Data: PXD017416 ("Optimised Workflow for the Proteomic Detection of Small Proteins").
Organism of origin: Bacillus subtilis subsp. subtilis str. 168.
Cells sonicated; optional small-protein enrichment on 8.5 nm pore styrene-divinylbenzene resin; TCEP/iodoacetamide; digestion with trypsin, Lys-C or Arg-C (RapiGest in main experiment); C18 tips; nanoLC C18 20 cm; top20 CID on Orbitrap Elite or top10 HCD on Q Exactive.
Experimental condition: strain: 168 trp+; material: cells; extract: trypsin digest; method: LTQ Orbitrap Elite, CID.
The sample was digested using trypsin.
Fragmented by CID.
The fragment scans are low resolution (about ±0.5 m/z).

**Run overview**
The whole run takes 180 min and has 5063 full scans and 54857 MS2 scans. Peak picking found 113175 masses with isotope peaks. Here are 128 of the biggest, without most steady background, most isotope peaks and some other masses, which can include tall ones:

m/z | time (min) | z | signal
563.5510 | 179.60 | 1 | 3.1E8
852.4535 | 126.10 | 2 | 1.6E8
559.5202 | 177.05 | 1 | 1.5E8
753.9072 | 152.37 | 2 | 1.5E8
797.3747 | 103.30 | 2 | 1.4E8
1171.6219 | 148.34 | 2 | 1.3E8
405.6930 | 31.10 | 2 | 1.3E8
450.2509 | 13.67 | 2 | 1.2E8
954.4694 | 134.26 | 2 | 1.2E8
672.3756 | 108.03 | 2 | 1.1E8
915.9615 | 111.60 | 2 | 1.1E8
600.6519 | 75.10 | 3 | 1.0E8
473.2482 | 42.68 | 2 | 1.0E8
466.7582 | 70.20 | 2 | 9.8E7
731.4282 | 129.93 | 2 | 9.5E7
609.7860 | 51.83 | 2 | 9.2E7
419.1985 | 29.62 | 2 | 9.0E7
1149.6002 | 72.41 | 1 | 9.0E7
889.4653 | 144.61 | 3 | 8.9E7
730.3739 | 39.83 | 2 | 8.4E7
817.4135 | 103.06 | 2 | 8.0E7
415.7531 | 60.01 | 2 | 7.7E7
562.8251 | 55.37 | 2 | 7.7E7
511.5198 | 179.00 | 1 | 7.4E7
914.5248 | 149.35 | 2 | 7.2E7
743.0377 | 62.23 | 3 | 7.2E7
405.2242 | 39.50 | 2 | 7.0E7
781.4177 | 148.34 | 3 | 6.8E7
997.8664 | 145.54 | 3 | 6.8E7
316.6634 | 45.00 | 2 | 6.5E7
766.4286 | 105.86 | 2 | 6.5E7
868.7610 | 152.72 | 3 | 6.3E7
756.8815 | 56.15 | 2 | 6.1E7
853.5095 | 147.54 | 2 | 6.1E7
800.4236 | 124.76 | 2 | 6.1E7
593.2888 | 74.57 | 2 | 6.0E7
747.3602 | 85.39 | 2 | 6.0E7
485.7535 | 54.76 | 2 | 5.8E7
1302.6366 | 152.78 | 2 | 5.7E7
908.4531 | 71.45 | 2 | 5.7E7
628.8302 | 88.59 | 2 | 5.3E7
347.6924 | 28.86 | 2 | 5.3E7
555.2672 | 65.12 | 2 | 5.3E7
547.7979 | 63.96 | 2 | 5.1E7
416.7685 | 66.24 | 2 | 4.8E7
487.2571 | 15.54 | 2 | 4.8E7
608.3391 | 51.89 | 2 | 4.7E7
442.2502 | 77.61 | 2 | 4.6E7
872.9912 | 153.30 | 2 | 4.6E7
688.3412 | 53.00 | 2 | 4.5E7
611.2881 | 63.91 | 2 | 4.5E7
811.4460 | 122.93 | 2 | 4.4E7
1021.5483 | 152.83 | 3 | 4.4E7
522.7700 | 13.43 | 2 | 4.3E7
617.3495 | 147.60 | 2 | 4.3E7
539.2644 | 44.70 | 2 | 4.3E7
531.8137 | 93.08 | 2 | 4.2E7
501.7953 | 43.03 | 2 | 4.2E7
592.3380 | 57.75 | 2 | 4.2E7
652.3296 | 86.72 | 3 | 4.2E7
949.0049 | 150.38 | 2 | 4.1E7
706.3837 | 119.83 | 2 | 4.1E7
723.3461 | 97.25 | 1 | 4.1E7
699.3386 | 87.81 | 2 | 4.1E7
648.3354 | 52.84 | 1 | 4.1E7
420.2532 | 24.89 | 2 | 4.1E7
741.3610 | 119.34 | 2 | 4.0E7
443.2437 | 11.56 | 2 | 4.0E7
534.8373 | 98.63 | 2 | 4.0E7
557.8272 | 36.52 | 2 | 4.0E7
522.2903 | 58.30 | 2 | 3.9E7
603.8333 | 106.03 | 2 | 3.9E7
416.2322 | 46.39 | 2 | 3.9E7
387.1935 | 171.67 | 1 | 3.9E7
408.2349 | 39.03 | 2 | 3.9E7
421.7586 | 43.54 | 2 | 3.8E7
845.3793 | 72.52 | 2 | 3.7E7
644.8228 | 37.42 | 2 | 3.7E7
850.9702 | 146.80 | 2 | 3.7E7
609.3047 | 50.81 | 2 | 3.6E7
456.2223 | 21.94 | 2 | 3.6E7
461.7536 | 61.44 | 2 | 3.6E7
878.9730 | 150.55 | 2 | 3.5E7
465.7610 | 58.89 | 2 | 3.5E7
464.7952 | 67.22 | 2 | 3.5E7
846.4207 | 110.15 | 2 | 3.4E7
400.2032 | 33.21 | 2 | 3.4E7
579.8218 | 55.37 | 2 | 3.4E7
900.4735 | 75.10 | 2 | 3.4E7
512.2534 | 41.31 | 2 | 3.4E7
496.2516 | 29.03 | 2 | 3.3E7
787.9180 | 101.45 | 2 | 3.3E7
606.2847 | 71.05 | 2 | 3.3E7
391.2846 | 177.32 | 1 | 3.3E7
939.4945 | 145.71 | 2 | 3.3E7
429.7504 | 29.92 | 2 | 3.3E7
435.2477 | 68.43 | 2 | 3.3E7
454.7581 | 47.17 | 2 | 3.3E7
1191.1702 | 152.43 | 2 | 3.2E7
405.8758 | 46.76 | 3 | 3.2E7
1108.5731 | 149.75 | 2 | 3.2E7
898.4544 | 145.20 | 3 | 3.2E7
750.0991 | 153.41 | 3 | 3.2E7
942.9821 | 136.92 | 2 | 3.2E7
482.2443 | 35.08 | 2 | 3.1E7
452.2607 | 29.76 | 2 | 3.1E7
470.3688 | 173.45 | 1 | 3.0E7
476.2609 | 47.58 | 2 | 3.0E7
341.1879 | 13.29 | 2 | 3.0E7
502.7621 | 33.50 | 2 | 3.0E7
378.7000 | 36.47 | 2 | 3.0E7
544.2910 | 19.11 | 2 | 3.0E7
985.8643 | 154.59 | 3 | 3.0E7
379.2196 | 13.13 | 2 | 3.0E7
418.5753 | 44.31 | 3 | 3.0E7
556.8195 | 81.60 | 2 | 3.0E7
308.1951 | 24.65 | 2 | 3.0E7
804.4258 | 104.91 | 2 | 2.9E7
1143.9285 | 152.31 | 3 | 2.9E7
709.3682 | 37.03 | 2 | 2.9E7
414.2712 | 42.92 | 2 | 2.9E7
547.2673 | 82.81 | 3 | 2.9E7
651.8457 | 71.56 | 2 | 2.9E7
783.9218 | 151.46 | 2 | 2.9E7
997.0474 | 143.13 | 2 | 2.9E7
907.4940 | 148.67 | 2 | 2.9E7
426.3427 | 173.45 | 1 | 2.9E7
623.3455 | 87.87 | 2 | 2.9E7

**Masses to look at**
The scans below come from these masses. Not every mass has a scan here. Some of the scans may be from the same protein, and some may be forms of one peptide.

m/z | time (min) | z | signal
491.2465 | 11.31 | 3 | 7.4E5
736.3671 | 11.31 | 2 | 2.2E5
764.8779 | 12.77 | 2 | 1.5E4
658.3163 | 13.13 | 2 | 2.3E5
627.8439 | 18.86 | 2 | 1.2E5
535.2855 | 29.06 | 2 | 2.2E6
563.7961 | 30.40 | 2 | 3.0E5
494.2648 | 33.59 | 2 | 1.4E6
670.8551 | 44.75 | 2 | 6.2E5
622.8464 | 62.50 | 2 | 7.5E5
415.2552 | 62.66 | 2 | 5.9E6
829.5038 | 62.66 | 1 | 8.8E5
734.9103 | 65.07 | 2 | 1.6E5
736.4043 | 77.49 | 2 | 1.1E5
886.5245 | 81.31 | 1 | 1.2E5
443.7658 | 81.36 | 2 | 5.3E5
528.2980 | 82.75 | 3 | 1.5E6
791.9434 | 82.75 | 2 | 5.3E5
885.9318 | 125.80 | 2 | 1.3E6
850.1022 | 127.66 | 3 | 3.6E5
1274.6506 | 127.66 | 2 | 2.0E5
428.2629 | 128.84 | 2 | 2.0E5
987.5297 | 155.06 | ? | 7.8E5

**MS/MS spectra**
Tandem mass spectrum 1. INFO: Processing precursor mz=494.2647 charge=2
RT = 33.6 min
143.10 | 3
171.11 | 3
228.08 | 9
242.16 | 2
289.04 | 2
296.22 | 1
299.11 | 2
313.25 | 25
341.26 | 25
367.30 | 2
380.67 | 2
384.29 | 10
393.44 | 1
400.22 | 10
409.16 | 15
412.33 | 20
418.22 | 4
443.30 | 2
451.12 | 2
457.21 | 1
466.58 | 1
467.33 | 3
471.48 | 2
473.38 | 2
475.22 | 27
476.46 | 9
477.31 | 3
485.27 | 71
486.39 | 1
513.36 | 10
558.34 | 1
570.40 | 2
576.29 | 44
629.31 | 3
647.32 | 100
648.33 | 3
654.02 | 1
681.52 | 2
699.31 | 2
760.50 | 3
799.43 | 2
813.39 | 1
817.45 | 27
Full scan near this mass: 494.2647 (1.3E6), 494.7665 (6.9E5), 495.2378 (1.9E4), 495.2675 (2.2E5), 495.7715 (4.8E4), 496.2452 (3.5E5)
Proposed peptide: GIGIATGENR
Confidence: confident, 99%
Not ruled out: none in contention
From: Cell division protein FtsZ (ftsZ, P17865)
Interpreted peaks:
ion	m/z
y3	418.22
y4	475.22
y5	576.29
y6	647.32
y7	760.50
y8	817.45
y8++	409.16
b2	171.11
b3	228.08
b4	341.26
b5	412.33
b6	513.36
b8	699.31
b9	813.39
y6-H2O	629.31
y8-H2O	799.43
a2	143.10
a4	313.25
a5	384.29
y3-H2O or y8-H2O++	400.22
precursor-H2O++	485.27
y6 iso1	648.33

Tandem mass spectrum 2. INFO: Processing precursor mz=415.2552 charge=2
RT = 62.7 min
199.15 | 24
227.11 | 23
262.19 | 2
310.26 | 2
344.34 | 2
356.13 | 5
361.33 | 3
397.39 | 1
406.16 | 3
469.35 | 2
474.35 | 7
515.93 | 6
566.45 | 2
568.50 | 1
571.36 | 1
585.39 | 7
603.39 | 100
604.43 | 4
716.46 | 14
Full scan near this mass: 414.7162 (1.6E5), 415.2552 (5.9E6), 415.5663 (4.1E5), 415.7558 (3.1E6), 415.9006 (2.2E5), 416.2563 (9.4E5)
Proposed peptide: ILEIVDK
Confidence: confident, 99%
Not ruled out: none in contention
From: Cell division protein FtsZ (ftsZ, P17865)
Interpreted peaks:
ion	m/z
y2	262.19
y3	361.33
y4	474.35
y5	603.39
y6	716.46
b2	227.11
b3	356.13
b4	469.35
b5	568.50
y3-NH3	344.34
y5-H2O	585.39
a2	199.15
precursor-H2O++	406.16
y5 iso1	604.43

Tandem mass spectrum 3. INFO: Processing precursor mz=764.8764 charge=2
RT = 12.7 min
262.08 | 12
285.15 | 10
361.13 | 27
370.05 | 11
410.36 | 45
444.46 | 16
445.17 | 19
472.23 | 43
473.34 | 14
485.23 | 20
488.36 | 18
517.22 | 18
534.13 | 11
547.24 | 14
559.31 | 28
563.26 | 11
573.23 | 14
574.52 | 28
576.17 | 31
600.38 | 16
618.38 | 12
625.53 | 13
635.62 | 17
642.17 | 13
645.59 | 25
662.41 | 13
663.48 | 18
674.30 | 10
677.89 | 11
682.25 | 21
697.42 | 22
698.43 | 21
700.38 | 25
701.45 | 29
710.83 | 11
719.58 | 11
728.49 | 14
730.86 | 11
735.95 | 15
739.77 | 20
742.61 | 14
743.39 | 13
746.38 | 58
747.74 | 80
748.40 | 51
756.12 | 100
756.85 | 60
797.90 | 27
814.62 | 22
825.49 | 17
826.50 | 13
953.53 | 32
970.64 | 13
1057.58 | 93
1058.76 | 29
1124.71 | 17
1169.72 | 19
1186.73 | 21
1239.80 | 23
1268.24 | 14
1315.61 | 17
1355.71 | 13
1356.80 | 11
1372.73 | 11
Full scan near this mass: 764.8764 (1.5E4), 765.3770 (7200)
Proposed peptide: [+57.0215]-REEPQQQNTVSR
Confidence: possible, 55%
Not ruled out: RE[+57.0215]EPQQQNTVSR [unlikely, 15%]
From: Cell division protein FtsZ (ftsZ, P17865), if the peptide is right
Interpreted peaks, taking the likeliest candidate:
ion	m/z
y2	262.08
y3	361.13
y5	576.17
y9	1057.58
y10	1186.73
y11	1315.61
b3	472.23
b5	697.42
b6	825.49
b7	953.53
y5-NH3	559.31
precursor-H2O++	756.12
precursor-NH3++	756.85
b3 iso1	473.34
y9 iso1	1058.76

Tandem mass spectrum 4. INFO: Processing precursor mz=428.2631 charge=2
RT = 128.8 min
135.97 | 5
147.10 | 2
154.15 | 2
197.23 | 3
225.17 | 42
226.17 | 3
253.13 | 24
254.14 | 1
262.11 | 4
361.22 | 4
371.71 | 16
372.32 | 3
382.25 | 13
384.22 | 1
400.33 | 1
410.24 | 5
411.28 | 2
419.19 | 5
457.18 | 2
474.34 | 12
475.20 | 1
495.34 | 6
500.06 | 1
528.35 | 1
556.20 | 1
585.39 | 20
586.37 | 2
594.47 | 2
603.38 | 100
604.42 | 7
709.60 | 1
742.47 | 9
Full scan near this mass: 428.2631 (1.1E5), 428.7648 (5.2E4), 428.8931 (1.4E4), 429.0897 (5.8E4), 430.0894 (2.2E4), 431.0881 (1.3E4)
Proposed peptide: unassigned

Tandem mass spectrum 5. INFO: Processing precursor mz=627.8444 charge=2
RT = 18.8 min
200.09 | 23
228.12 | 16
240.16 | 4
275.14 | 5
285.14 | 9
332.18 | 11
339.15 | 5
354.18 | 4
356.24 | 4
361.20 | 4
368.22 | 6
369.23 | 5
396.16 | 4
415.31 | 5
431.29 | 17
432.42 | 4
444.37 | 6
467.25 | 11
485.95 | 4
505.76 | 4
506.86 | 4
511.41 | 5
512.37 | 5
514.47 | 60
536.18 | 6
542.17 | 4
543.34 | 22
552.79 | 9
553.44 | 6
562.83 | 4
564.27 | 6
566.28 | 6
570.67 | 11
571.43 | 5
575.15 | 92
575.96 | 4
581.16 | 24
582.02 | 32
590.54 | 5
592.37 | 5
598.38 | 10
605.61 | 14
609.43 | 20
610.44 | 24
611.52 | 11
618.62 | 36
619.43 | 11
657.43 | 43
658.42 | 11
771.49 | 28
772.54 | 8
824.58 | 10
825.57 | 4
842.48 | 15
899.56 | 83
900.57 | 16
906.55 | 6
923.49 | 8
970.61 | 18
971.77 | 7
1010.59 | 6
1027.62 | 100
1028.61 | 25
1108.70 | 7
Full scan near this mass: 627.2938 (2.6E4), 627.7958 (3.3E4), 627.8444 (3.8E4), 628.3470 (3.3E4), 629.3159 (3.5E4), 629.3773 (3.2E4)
Proposed peptide: [+57.0215]-GLGAGANPEVGKK
Confidence: possible, 55%
Not ruled out: none in contention
From: Cell division protein FtsZ (ftsZ, P17865), if the peptide is right
Interpreted peaks:
ion	m/z
y2	275.14
y3	332.18
y4	431.29
y6	657.43
y7	771.49
y8	842.48
y9	899.56
y10	970.61
y10++	485.95
y11	1027.62
y11++	514.47
b2	228.12
b3	285.14
b4	356.24
b7	598.38
b10	923.49
b12	1108.70
y5-NH3	543.34
y11-NH3	1010.59
b10-NH3	906.55
a2	200.09
y8-H2O or b9	824.58
precursor-H2O++	618.62
y4 iso1	432.42
y6 iso1	658.42
y7 iso1	772.54
y9 iso1	900.57
y10 iso1	971.77
y11 iso1	1028.61

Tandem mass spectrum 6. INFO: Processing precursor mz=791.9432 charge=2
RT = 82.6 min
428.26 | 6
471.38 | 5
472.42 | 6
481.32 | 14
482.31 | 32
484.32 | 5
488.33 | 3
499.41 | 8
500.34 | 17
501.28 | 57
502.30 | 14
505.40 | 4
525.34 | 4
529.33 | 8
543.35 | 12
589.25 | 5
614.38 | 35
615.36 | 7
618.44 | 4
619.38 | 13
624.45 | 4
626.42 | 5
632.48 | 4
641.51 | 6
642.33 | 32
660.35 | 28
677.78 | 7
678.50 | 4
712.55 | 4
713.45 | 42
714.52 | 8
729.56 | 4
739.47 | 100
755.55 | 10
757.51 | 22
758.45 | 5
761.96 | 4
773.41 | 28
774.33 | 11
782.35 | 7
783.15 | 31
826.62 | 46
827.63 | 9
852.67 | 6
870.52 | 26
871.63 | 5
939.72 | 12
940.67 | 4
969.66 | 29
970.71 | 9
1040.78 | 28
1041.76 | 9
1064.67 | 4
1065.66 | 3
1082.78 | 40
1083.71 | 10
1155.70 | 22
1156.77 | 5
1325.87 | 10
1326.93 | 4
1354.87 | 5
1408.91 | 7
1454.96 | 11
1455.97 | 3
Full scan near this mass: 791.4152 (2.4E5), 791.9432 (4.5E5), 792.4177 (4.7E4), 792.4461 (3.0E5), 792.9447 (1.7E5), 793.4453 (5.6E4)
Proposed peptide: KEAVDTLIVIPNDR
Confidence: confident, 99%
Not ruled out: none in contention
From: Cell division protein FtsZ (ftsZ, P17865)
Interpreted peaks:
ion	m/z
y4	501.28
y5	614.38
y6	713.45
y7	826.62
y8	939.72
y9	1040.78
y10	1155.70
y12	1325.87
y13	1454.96
b4	428.26
b5	543.35
b7	757.51
b8	870.52
b9	969.66
b10	1082.78
b13	1408.91
y4-NH3	484.32
b5-H2O	525.34
b6-H2O	626.42
b7-H2O	739.47
b8-H2O	852.67
b10-H2O	1064.67
a7	729.56
precursor-H2O++	783.15
y4 iso1	502.30
y5 iso1	615.36
y6 iso1	714.52
b7 iso1	758.45
y7 iso1	827.63
b8 iso1	871.63
y8 iso1	940.67
b9 iso1	970.71
y9 iso1	1041.76
b10 iso1	1083.71
y10 iso1	1156.77
y12 iso1	1326.93
y13 iso1	1455.97

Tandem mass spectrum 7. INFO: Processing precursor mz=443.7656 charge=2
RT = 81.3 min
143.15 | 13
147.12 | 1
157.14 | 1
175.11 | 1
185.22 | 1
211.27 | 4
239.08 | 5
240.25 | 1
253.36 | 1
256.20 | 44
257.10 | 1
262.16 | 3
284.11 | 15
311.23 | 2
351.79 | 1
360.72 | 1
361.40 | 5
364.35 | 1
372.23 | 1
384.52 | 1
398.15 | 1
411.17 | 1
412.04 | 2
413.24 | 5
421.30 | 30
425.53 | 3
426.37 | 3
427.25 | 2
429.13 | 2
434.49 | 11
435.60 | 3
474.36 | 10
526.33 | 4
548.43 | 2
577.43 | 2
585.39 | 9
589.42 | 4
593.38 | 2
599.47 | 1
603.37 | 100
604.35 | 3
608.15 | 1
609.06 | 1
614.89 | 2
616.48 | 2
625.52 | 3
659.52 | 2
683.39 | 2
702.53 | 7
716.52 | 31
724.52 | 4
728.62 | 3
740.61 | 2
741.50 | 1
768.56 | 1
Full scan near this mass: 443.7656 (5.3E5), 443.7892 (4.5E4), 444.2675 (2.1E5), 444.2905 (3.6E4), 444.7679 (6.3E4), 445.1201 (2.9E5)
Compared with scan 2, this peptide measures about 57.02 Da heavier. Shared peaks include scan 2's y2, y4, y5 and y6. Moved by the same mass: that scan's b2 to 284.11, b3 to 413.24, b4 to 526.33, b5 to 625.52.
Proposed peptide: [+57.0215]-ILEIVDK
Confidence: probable, 85%
Not ruled out: none in contention
From: Cell division protein FtsZ (ftsZ, P17865)
Interpreted peaks:
ion	m/z
y2	262.16
y4	474.36
y5	603.37
y6	716.52
b2	284.11
b3	413.24
b4	526.33
b5	625.52
y5-H2O	585.39
a1	143.15
a2	256.20
y5 iso1	604.35

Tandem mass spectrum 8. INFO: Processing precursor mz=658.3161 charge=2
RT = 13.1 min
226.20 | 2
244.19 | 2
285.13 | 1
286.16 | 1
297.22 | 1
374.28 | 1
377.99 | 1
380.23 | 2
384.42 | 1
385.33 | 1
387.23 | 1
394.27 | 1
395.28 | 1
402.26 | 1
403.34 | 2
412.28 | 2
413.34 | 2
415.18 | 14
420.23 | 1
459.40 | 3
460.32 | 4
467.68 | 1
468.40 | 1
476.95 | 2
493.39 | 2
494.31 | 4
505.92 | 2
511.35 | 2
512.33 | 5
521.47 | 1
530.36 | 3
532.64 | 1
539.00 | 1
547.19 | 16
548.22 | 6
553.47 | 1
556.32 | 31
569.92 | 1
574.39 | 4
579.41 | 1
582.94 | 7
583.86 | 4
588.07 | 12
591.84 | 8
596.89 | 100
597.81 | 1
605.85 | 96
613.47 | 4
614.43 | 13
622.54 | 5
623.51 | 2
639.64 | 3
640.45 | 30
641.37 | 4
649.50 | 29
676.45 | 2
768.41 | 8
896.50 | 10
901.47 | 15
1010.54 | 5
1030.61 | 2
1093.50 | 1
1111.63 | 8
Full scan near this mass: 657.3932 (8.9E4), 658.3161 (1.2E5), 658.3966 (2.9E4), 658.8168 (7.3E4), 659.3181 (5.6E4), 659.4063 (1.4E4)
Proposed peptide: REEPQQQNTVS
Confidence: confident, 99%
Not ruled out: none in contention
From: Cell division protein FtsZ (ftsZ, P17865)
Interpreted peaks:
ion	m/z
y8	901.47
b3	415.18
b4	512.33
b5	640.45
b6	768.41
b7	896.50
b8	1010.54
b9	1111.63
b9++	556.32
b10++	605.85
y5-H2O	530.36
b4-H2O	494.31
b10-H2O++	596.89
precursor-H2O++	649.50
b5 iso1	641.37

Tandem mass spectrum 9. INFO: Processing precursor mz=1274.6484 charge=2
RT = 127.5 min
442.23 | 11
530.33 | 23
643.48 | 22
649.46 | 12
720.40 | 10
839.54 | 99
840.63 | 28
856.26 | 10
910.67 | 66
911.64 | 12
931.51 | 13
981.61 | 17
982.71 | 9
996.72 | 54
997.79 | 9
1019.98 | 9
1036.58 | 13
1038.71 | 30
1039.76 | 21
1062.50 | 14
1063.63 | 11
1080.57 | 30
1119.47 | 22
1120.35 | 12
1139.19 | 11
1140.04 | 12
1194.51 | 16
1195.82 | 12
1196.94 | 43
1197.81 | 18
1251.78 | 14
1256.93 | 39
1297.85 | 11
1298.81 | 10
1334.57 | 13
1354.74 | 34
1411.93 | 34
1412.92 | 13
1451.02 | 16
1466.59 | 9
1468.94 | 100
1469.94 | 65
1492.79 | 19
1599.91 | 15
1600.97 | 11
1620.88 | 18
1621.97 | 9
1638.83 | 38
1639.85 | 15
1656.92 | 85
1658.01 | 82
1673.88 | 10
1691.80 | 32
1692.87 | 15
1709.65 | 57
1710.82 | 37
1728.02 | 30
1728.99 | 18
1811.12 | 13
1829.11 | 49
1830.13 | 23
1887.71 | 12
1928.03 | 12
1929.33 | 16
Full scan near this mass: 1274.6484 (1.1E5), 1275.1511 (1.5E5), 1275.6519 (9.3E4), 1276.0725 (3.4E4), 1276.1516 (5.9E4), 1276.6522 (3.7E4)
Proposed peptide: GADMVFVTAGMGGGTGTGAAPVIAQIAK
Confidence: confident, 99%
Not ruled out: none in contention
From: Cell division protein FtsZ (ftsZ, P17865)
Interpreted peaks:
ion	m/z
y5	530.33
y6	643.48
y8	839.54
y9	910.67
y10	981.61
y11	1038.71
y13	1196.94
y14	1297.85
y14++	649.46
y15	1354.74
y16	1411.93
y17	1468.94
y18	1599.91
y19	1656.92
y20	1728.02
y21	1829.11
y22	1928.03
b7	720.40
b11	1080.57
b13	1194.51
b19	1638.83
y21-H2O	1811.12
b10-H2O	931.51
b11-H2O	1062.50
b15-H2O	1334.57
b17-H2O	1492.79
b19-H2O	1620.88
b20-H2O	1691.80
y8 iso1	840.63
y9 iso1	911.64
y10 iso1	982.71
y11 iso1	1039.76
b11-H2O iso1	1063.63
y13 iso1	1197.81
y14 iso1	1298.81
y16 iso1	1412.92
y17 iso1	1469.94
y18 iso1	1600.97
b19-H2O iso1	1621.97
b19 iso1	1639.85
y19 iso1	1658.01
b20-H2O iso1	1692.87
y20 iso1	1728.99
y21 iso1	1830.13

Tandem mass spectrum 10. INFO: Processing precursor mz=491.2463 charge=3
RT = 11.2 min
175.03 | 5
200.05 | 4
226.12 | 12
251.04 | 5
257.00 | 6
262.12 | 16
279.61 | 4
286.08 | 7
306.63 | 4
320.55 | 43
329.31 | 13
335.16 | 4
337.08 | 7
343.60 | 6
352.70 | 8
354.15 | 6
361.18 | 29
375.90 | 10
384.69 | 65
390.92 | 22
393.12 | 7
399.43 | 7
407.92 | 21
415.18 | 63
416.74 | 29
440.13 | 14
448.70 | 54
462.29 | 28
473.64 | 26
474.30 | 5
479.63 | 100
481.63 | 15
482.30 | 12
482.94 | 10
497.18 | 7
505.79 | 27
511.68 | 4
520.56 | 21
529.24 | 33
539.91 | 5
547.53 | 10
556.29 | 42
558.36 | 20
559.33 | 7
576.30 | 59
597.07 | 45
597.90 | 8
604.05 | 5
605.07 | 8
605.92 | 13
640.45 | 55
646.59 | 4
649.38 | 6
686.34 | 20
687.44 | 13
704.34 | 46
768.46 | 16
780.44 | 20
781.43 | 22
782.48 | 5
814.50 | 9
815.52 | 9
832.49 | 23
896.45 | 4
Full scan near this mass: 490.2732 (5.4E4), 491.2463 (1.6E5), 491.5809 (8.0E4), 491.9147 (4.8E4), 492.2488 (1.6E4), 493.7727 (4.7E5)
Relative to scan 8, this peptide measures about 156.10 Da heavier. Recurring here: scan 8's b3, b6, b7, b9++ and b10++.
Proposed peptide: REEPQQQNTVSR
Confidence: confident, 99%
Not ruled out: none in contention
From: Cell division protein FtsZ (ftsZ, P17865)
Interpreted peaks:
ion	m/z
y1	175.03
y2	262.12
y3	361.18
y4	462.29
y5	576.30
y6	704.34
y6++	352.70
y7	832.49
y7++	416.74
y9++	529.24
b2	286.08
b3	415.18
b5++	320.55
b6	768.46
b6++	384.69
b7	896.45
b7++	448.70
b8++	505.79
b9++	556.29
b10++	605.92
y5-H2O	558.36
y6-H2O	686.34
b6-H2O++	375.90
b5 or b11-H2O++	640.45

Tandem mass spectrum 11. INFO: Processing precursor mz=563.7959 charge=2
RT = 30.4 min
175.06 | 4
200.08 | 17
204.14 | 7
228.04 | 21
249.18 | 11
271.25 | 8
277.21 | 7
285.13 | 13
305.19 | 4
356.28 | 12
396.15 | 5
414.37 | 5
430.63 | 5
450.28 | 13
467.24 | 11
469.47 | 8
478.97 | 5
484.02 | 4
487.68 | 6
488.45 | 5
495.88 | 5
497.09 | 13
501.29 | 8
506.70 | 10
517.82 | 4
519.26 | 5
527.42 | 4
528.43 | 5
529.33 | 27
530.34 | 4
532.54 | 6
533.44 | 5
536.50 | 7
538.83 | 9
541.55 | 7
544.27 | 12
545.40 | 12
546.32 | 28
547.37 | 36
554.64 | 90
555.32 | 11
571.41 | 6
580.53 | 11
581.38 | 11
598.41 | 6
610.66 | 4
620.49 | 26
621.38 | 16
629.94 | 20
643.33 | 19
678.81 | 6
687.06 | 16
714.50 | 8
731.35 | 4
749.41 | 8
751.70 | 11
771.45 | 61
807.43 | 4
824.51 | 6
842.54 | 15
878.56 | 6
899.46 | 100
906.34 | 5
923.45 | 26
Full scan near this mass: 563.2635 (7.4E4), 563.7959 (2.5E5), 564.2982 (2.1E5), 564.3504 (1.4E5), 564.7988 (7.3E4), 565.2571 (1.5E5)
Proposed peptide: [+57.0215]-GLGAGANPEVGK
Confidence: likely, 75%
Not ruled out: none in contention
From: Cell division protein FtsZ (ftsZ, P17865), if the peptide is right
Interpreted peaks:
ion	m/z
y2	204.14
y5	529.33
y6	643.33
y7	714.50
y8	771.45
y9	842.54
y10	899.46
y10++	450.28
y11++	506.70
b2	228.04
b3	285.13
b4	356.28
b7	598.41
b10	923.45
b9-NH3	807.43
b10-NH3	906.34
a2	200.08
precursor-H2O++	554.64
y5 iso1	530.34

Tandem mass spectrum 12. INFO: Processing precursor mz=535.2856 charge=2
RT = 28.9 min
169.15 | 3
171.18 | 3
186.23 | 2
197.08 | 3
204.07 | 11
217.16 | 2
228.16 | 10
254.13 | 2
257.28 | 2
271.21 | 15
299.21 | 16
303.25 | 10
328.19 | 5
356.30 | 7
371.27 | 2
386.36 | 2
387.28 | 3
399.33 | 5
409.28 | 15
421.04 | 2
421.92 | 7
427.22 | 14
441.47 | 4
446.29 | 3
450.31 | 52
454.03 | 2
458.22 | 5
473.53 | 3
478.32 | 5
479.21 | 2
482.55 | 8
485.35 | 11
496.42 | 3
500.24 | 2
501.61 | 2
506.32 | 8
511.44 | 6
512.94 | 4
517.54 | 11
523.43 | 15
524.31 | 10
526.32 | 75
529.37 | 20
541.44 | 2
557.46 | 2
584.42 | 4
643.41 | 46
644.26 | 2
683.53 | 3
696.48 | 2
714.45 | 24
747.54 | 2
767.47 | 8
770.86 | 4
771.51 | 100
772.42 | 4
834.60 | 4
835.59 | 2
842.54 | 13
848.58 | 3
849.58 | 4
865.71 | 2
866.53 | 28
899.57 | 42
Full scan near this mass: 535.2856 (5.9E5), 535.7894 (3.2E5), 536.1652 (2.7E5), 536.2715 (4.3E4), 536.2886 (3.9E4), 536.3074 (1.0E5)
Proposed peptide: GLGAGANPEVGK
Confidence: confident, 99%
Not ruled out: none in contention
From: Cell division protein FtsZ (ftsZ, P17865)
Interpreted peaks:
ion	m/z
y2	204.07
y3	303.25
y5	529.37
y6	643.41
y7	714.45
y8	771.51
y8++	386.36
y9	842.54
y9++	421.92
y10	899.57
y10++	450.31
b2	171.18
b3	228.16
b4	299.21
b5	356.30
b6	427.22
b9	767.47
b10	866.53
y2-H2O	186.23
y5-H2O	511.44
y7-H2O	696.48
b6-H2O	409.28
b7-H2O	523.43
b10-H2O	848.58
a4	271.21
a5	328.19
a6	399.33
precursor-H2O++	526.32
y6 iso1	644.26
y8 iso1	772.42

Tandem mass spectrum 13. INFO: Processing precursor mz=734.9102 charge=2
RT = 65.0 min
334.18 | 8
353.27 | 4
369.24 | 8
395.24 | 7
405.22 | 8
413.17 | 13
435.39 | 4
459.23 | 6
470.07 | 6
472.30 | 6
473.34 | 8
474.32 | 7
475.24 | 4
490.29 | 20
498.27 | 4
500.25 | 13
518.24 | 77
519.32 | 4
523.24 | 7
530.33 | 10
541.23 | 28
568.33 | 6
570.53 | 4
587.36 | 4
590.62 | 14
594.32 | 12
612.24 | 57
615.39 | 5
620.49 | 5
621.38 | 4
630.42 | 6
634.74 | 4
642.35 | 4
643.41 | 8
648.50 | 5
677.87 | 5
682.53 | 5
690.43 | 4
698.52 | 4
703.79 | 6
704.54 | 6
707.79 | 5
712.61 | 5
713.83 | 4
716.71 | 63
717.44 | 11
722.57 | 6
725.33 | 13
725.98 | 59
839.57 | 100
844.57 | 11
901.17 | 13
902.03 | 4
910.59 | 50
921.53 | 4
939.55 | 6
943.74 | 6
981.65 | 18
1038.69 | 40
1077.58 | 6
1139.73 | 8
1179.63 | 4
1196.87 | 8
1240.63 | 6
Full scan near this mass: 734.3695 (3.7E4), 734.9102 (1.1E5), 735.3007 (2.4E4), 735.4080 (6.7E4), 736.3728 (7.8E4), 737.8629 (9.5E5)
Against scan 9, the neutral mass is about 1079.48 Da lighter. Shared peaks include scan 9's y5, y6, y8, y9, y10, y11 and y13.
Proposed peptide: GGGTGTGAAPVIAQIAK
Confidence: confident, 99%
Not ruled out: none in contention
From: Cell division protein FtsZ (ftsZ, P17865)
Interpreted peaks:
ion	m/z
y4	459.23
y5	530.33
y6	643.41
y8	839.57
y9	910.59
y10	981.65
y11	1038.69
y12	1139.73
y12++	570.53
y13	1196.87
y15++	677.87
b9	630.42
b12	939.55
y13-NH3	1179.63
b6-H2O	413.17
b8-H2O	541.23
b9-H2O	612.24
b12-H2O	921.53
precursor-H2O++	725.98

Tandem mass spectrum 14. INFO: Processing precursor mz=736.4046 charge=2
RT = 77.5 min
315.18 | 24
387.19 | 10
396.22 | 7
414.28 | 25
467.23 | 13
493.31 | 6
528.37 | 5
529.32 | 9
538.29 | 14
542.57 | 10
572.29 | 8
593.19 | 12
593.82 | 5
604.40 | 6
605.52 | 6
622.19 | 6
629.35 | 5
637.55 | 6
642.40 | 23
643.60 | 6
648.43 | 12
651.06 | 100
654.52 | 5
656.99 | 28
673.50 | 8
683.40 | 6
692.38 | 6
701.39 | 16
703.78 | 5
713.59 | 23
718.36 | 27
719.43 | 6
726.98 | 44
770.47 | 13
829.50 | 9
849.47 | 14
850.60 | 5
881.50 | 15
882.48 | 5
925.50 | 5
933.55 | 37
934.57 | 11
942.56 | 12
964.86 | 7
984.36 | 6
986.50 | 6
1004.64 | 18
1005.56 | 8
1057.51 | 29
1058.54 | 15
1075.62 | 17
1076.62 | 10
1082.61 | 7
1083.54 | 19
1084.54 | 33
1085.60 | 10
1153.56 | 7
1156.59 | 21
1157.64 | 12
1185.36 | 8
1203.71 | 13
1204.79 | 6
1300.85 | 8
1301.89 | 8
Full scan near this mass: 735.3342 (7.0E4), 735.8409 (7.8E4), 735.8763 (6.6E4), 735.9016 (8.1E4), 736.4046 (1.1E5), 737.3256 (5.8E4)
Proposed peptide: no reliable match

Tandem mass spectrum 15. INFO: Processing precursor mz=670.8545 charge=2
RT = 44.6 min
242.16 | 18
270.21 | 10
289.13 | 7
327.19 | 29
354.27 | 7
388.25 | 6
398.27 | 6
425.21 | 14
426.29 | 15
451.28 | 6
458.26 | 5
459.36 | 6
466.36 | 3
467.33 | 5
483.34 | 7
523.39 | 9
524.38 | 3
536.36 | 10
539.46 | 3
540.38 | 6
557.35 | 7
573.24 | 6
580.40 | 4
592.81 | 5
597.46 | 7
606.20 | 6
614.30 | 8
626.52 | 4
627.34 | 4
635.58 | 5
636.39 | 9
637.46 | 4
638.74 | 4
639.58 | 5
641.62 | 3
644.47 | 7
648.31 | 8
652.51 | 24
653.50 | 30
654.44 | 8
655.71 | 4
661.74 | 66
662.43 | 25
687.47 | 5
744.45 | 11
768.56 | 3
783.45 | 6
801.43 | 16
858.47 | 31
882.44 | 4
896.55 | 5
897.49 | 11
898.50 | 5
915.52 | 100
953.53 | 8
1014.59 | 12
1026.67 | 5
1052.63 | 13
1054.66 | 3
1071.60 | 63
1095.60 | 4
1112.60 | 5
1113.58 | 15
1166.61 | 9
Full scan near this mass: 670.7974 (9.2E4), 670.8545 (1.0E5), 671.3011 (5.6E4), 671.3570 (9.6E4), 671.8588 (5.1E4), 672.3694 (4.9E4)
Proposed peptide: [+57.0215]-VIGVGGGGNNAVNR
Confidence: probable, 85%
Not ruled out: none in contention
From: Cell division protein FtsZ (ftsZ, P17865)
Interpreted peaks:
ion	m/z
y2	289.13
y3	388.25
y4	459.36
y5	573.24
y6	687.47
y7	744.45
y8	801.43
y9	858.47
y10	915.52
y10++	458.26
y11	1014.59
y12	1071.60
y12++	536.36
b2	270.21
b3	327.19
b4	426.29
b5	483.34
b6	540.38
b7	597.46
b8	654.44
b9	768.56
b10	882.44
b11	953.53
b12	1052.63
b13	1166.61
y8-H2O	783.45
y10-H2O	897.49
b8-H2O	636.39
a2	242.16
a4	398.27
precursor-H2O++	661.74
b8-H2O iso1	637.46

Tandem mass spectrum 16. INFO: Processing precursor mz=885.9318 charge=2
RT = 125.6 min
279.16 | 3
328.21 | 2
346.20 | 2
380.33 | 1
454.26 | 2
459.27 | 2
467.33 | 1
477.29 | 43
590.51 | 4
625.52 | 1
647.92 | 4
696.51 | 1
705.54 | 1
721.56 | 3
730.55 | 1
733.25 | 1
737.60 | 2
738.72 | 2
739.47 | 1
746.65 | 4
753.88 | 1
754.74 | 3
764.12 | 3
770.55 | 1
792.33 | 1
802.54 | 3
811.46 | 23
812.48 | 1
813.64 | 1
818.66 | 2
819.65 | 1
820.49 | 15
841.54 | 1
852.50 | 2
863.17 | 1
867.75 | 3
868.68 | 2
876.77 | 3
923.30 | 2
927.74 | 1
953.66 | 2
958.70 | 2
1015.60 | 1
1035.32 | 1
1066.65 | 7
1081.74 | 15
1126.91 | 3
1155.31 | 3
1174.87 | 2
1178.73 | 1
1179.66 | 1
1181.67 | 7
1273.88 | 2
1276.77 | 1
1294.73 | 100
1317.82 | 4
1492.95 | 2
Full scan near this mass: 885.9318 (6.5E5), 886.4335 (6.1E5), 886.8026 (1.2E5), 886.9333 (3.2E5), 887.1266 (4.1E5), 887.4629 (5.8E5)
Proposed peptide: HTSQPADDTLDIPTFL
Confidence: confident, 99%
Not ruled out: none in contention
From: Cell division protein FtsZ (ftsZ, P17865)
Interpreted peaks:
ion	m/z
y2	279.16
y4	477.29
y5	590.51
y12	1317.82
b4	454.26
b7	737.60
b10	1066.65
b11	1181.67
b12	1294.73
b12++	647.92
b14	1492.95
b15++	820.49
y4-H2O	459.27
b15-H2O++	811.46

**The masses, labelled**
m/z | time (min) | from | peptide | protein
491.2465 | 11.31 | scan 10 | REEPQQQNTVSR | ftsZ
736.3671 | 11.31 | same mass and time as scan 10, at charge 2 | REEPQQQNTVSR | ftsZ
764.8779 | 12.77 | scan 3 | [+57.0215]-REEPQQQNTVSR (uncertain) | ftsZ, if the peptide is right
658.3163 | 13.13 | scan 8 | REEPQQQNTVS | ftsZ
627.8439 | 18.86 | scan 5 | [+57.0215]-GLGAGANPEVGKK (uncertain) | ftsZ, if the peptide is right
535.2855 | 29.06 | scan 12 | GLGAGANPEVGK | ftsZ
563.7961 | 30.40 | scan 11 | [+57.0215]-GLGAGANPEVGK (uncertain) | ftsZ, if the peptide is right
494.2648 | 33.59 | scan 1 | GIGIATGENR | ftsZ
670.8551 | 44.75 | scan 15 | [+57.0215]-VIGVGGGGNNAVNR | ftsZ
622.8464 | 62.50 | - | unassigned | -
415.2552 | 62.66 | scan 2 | ILEIVDK | ftsZ
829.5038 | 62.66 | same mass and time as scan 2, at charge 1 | ILEIVDK | ftsZ
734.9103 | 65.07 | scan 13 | GGGTGTGAAPVIAQIAK | ftsZ
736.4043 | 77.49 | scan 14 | unassigned | -
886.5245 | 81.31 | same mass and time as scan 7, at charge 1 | [+57.0215]-ILEIVDK | ftsZ
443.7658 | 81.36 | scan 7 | [+57.0215]-ILEIVDK | ftsZ
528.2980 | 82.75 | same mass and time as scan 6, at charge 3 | KEAVDTLIVIPNDR | ftsZ
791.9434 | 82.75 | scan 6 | KEAVDTLIVIPNDR | ftsZ
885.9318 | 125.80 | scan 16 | HTSQPADDTLDIPTFL | ftsZ
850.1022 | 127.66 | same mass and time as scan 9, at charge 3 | GADMVFVTAGMGGGTGTGAAPVIAQIAK | ftsZ
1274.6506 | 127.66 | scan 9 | GADMVFVTAGMGGGTGTGAAPVIAQIAK | ftsZ
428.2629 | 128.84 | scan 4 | unassigned | -
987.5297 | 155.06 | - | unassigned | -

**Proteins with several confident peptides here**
- Scans 1, 2, 6, 7, 8, 9, 10, 12, 13, 15 and 16: 10 peptides of Cell division protein FtsZ (ftsZ, P17865). These scans cover residues 16-29, 68-79, 95-122, 155-175, 227-236 and 348-375 of its 382 residues. Scans 3, 5 and 11 may belong here too.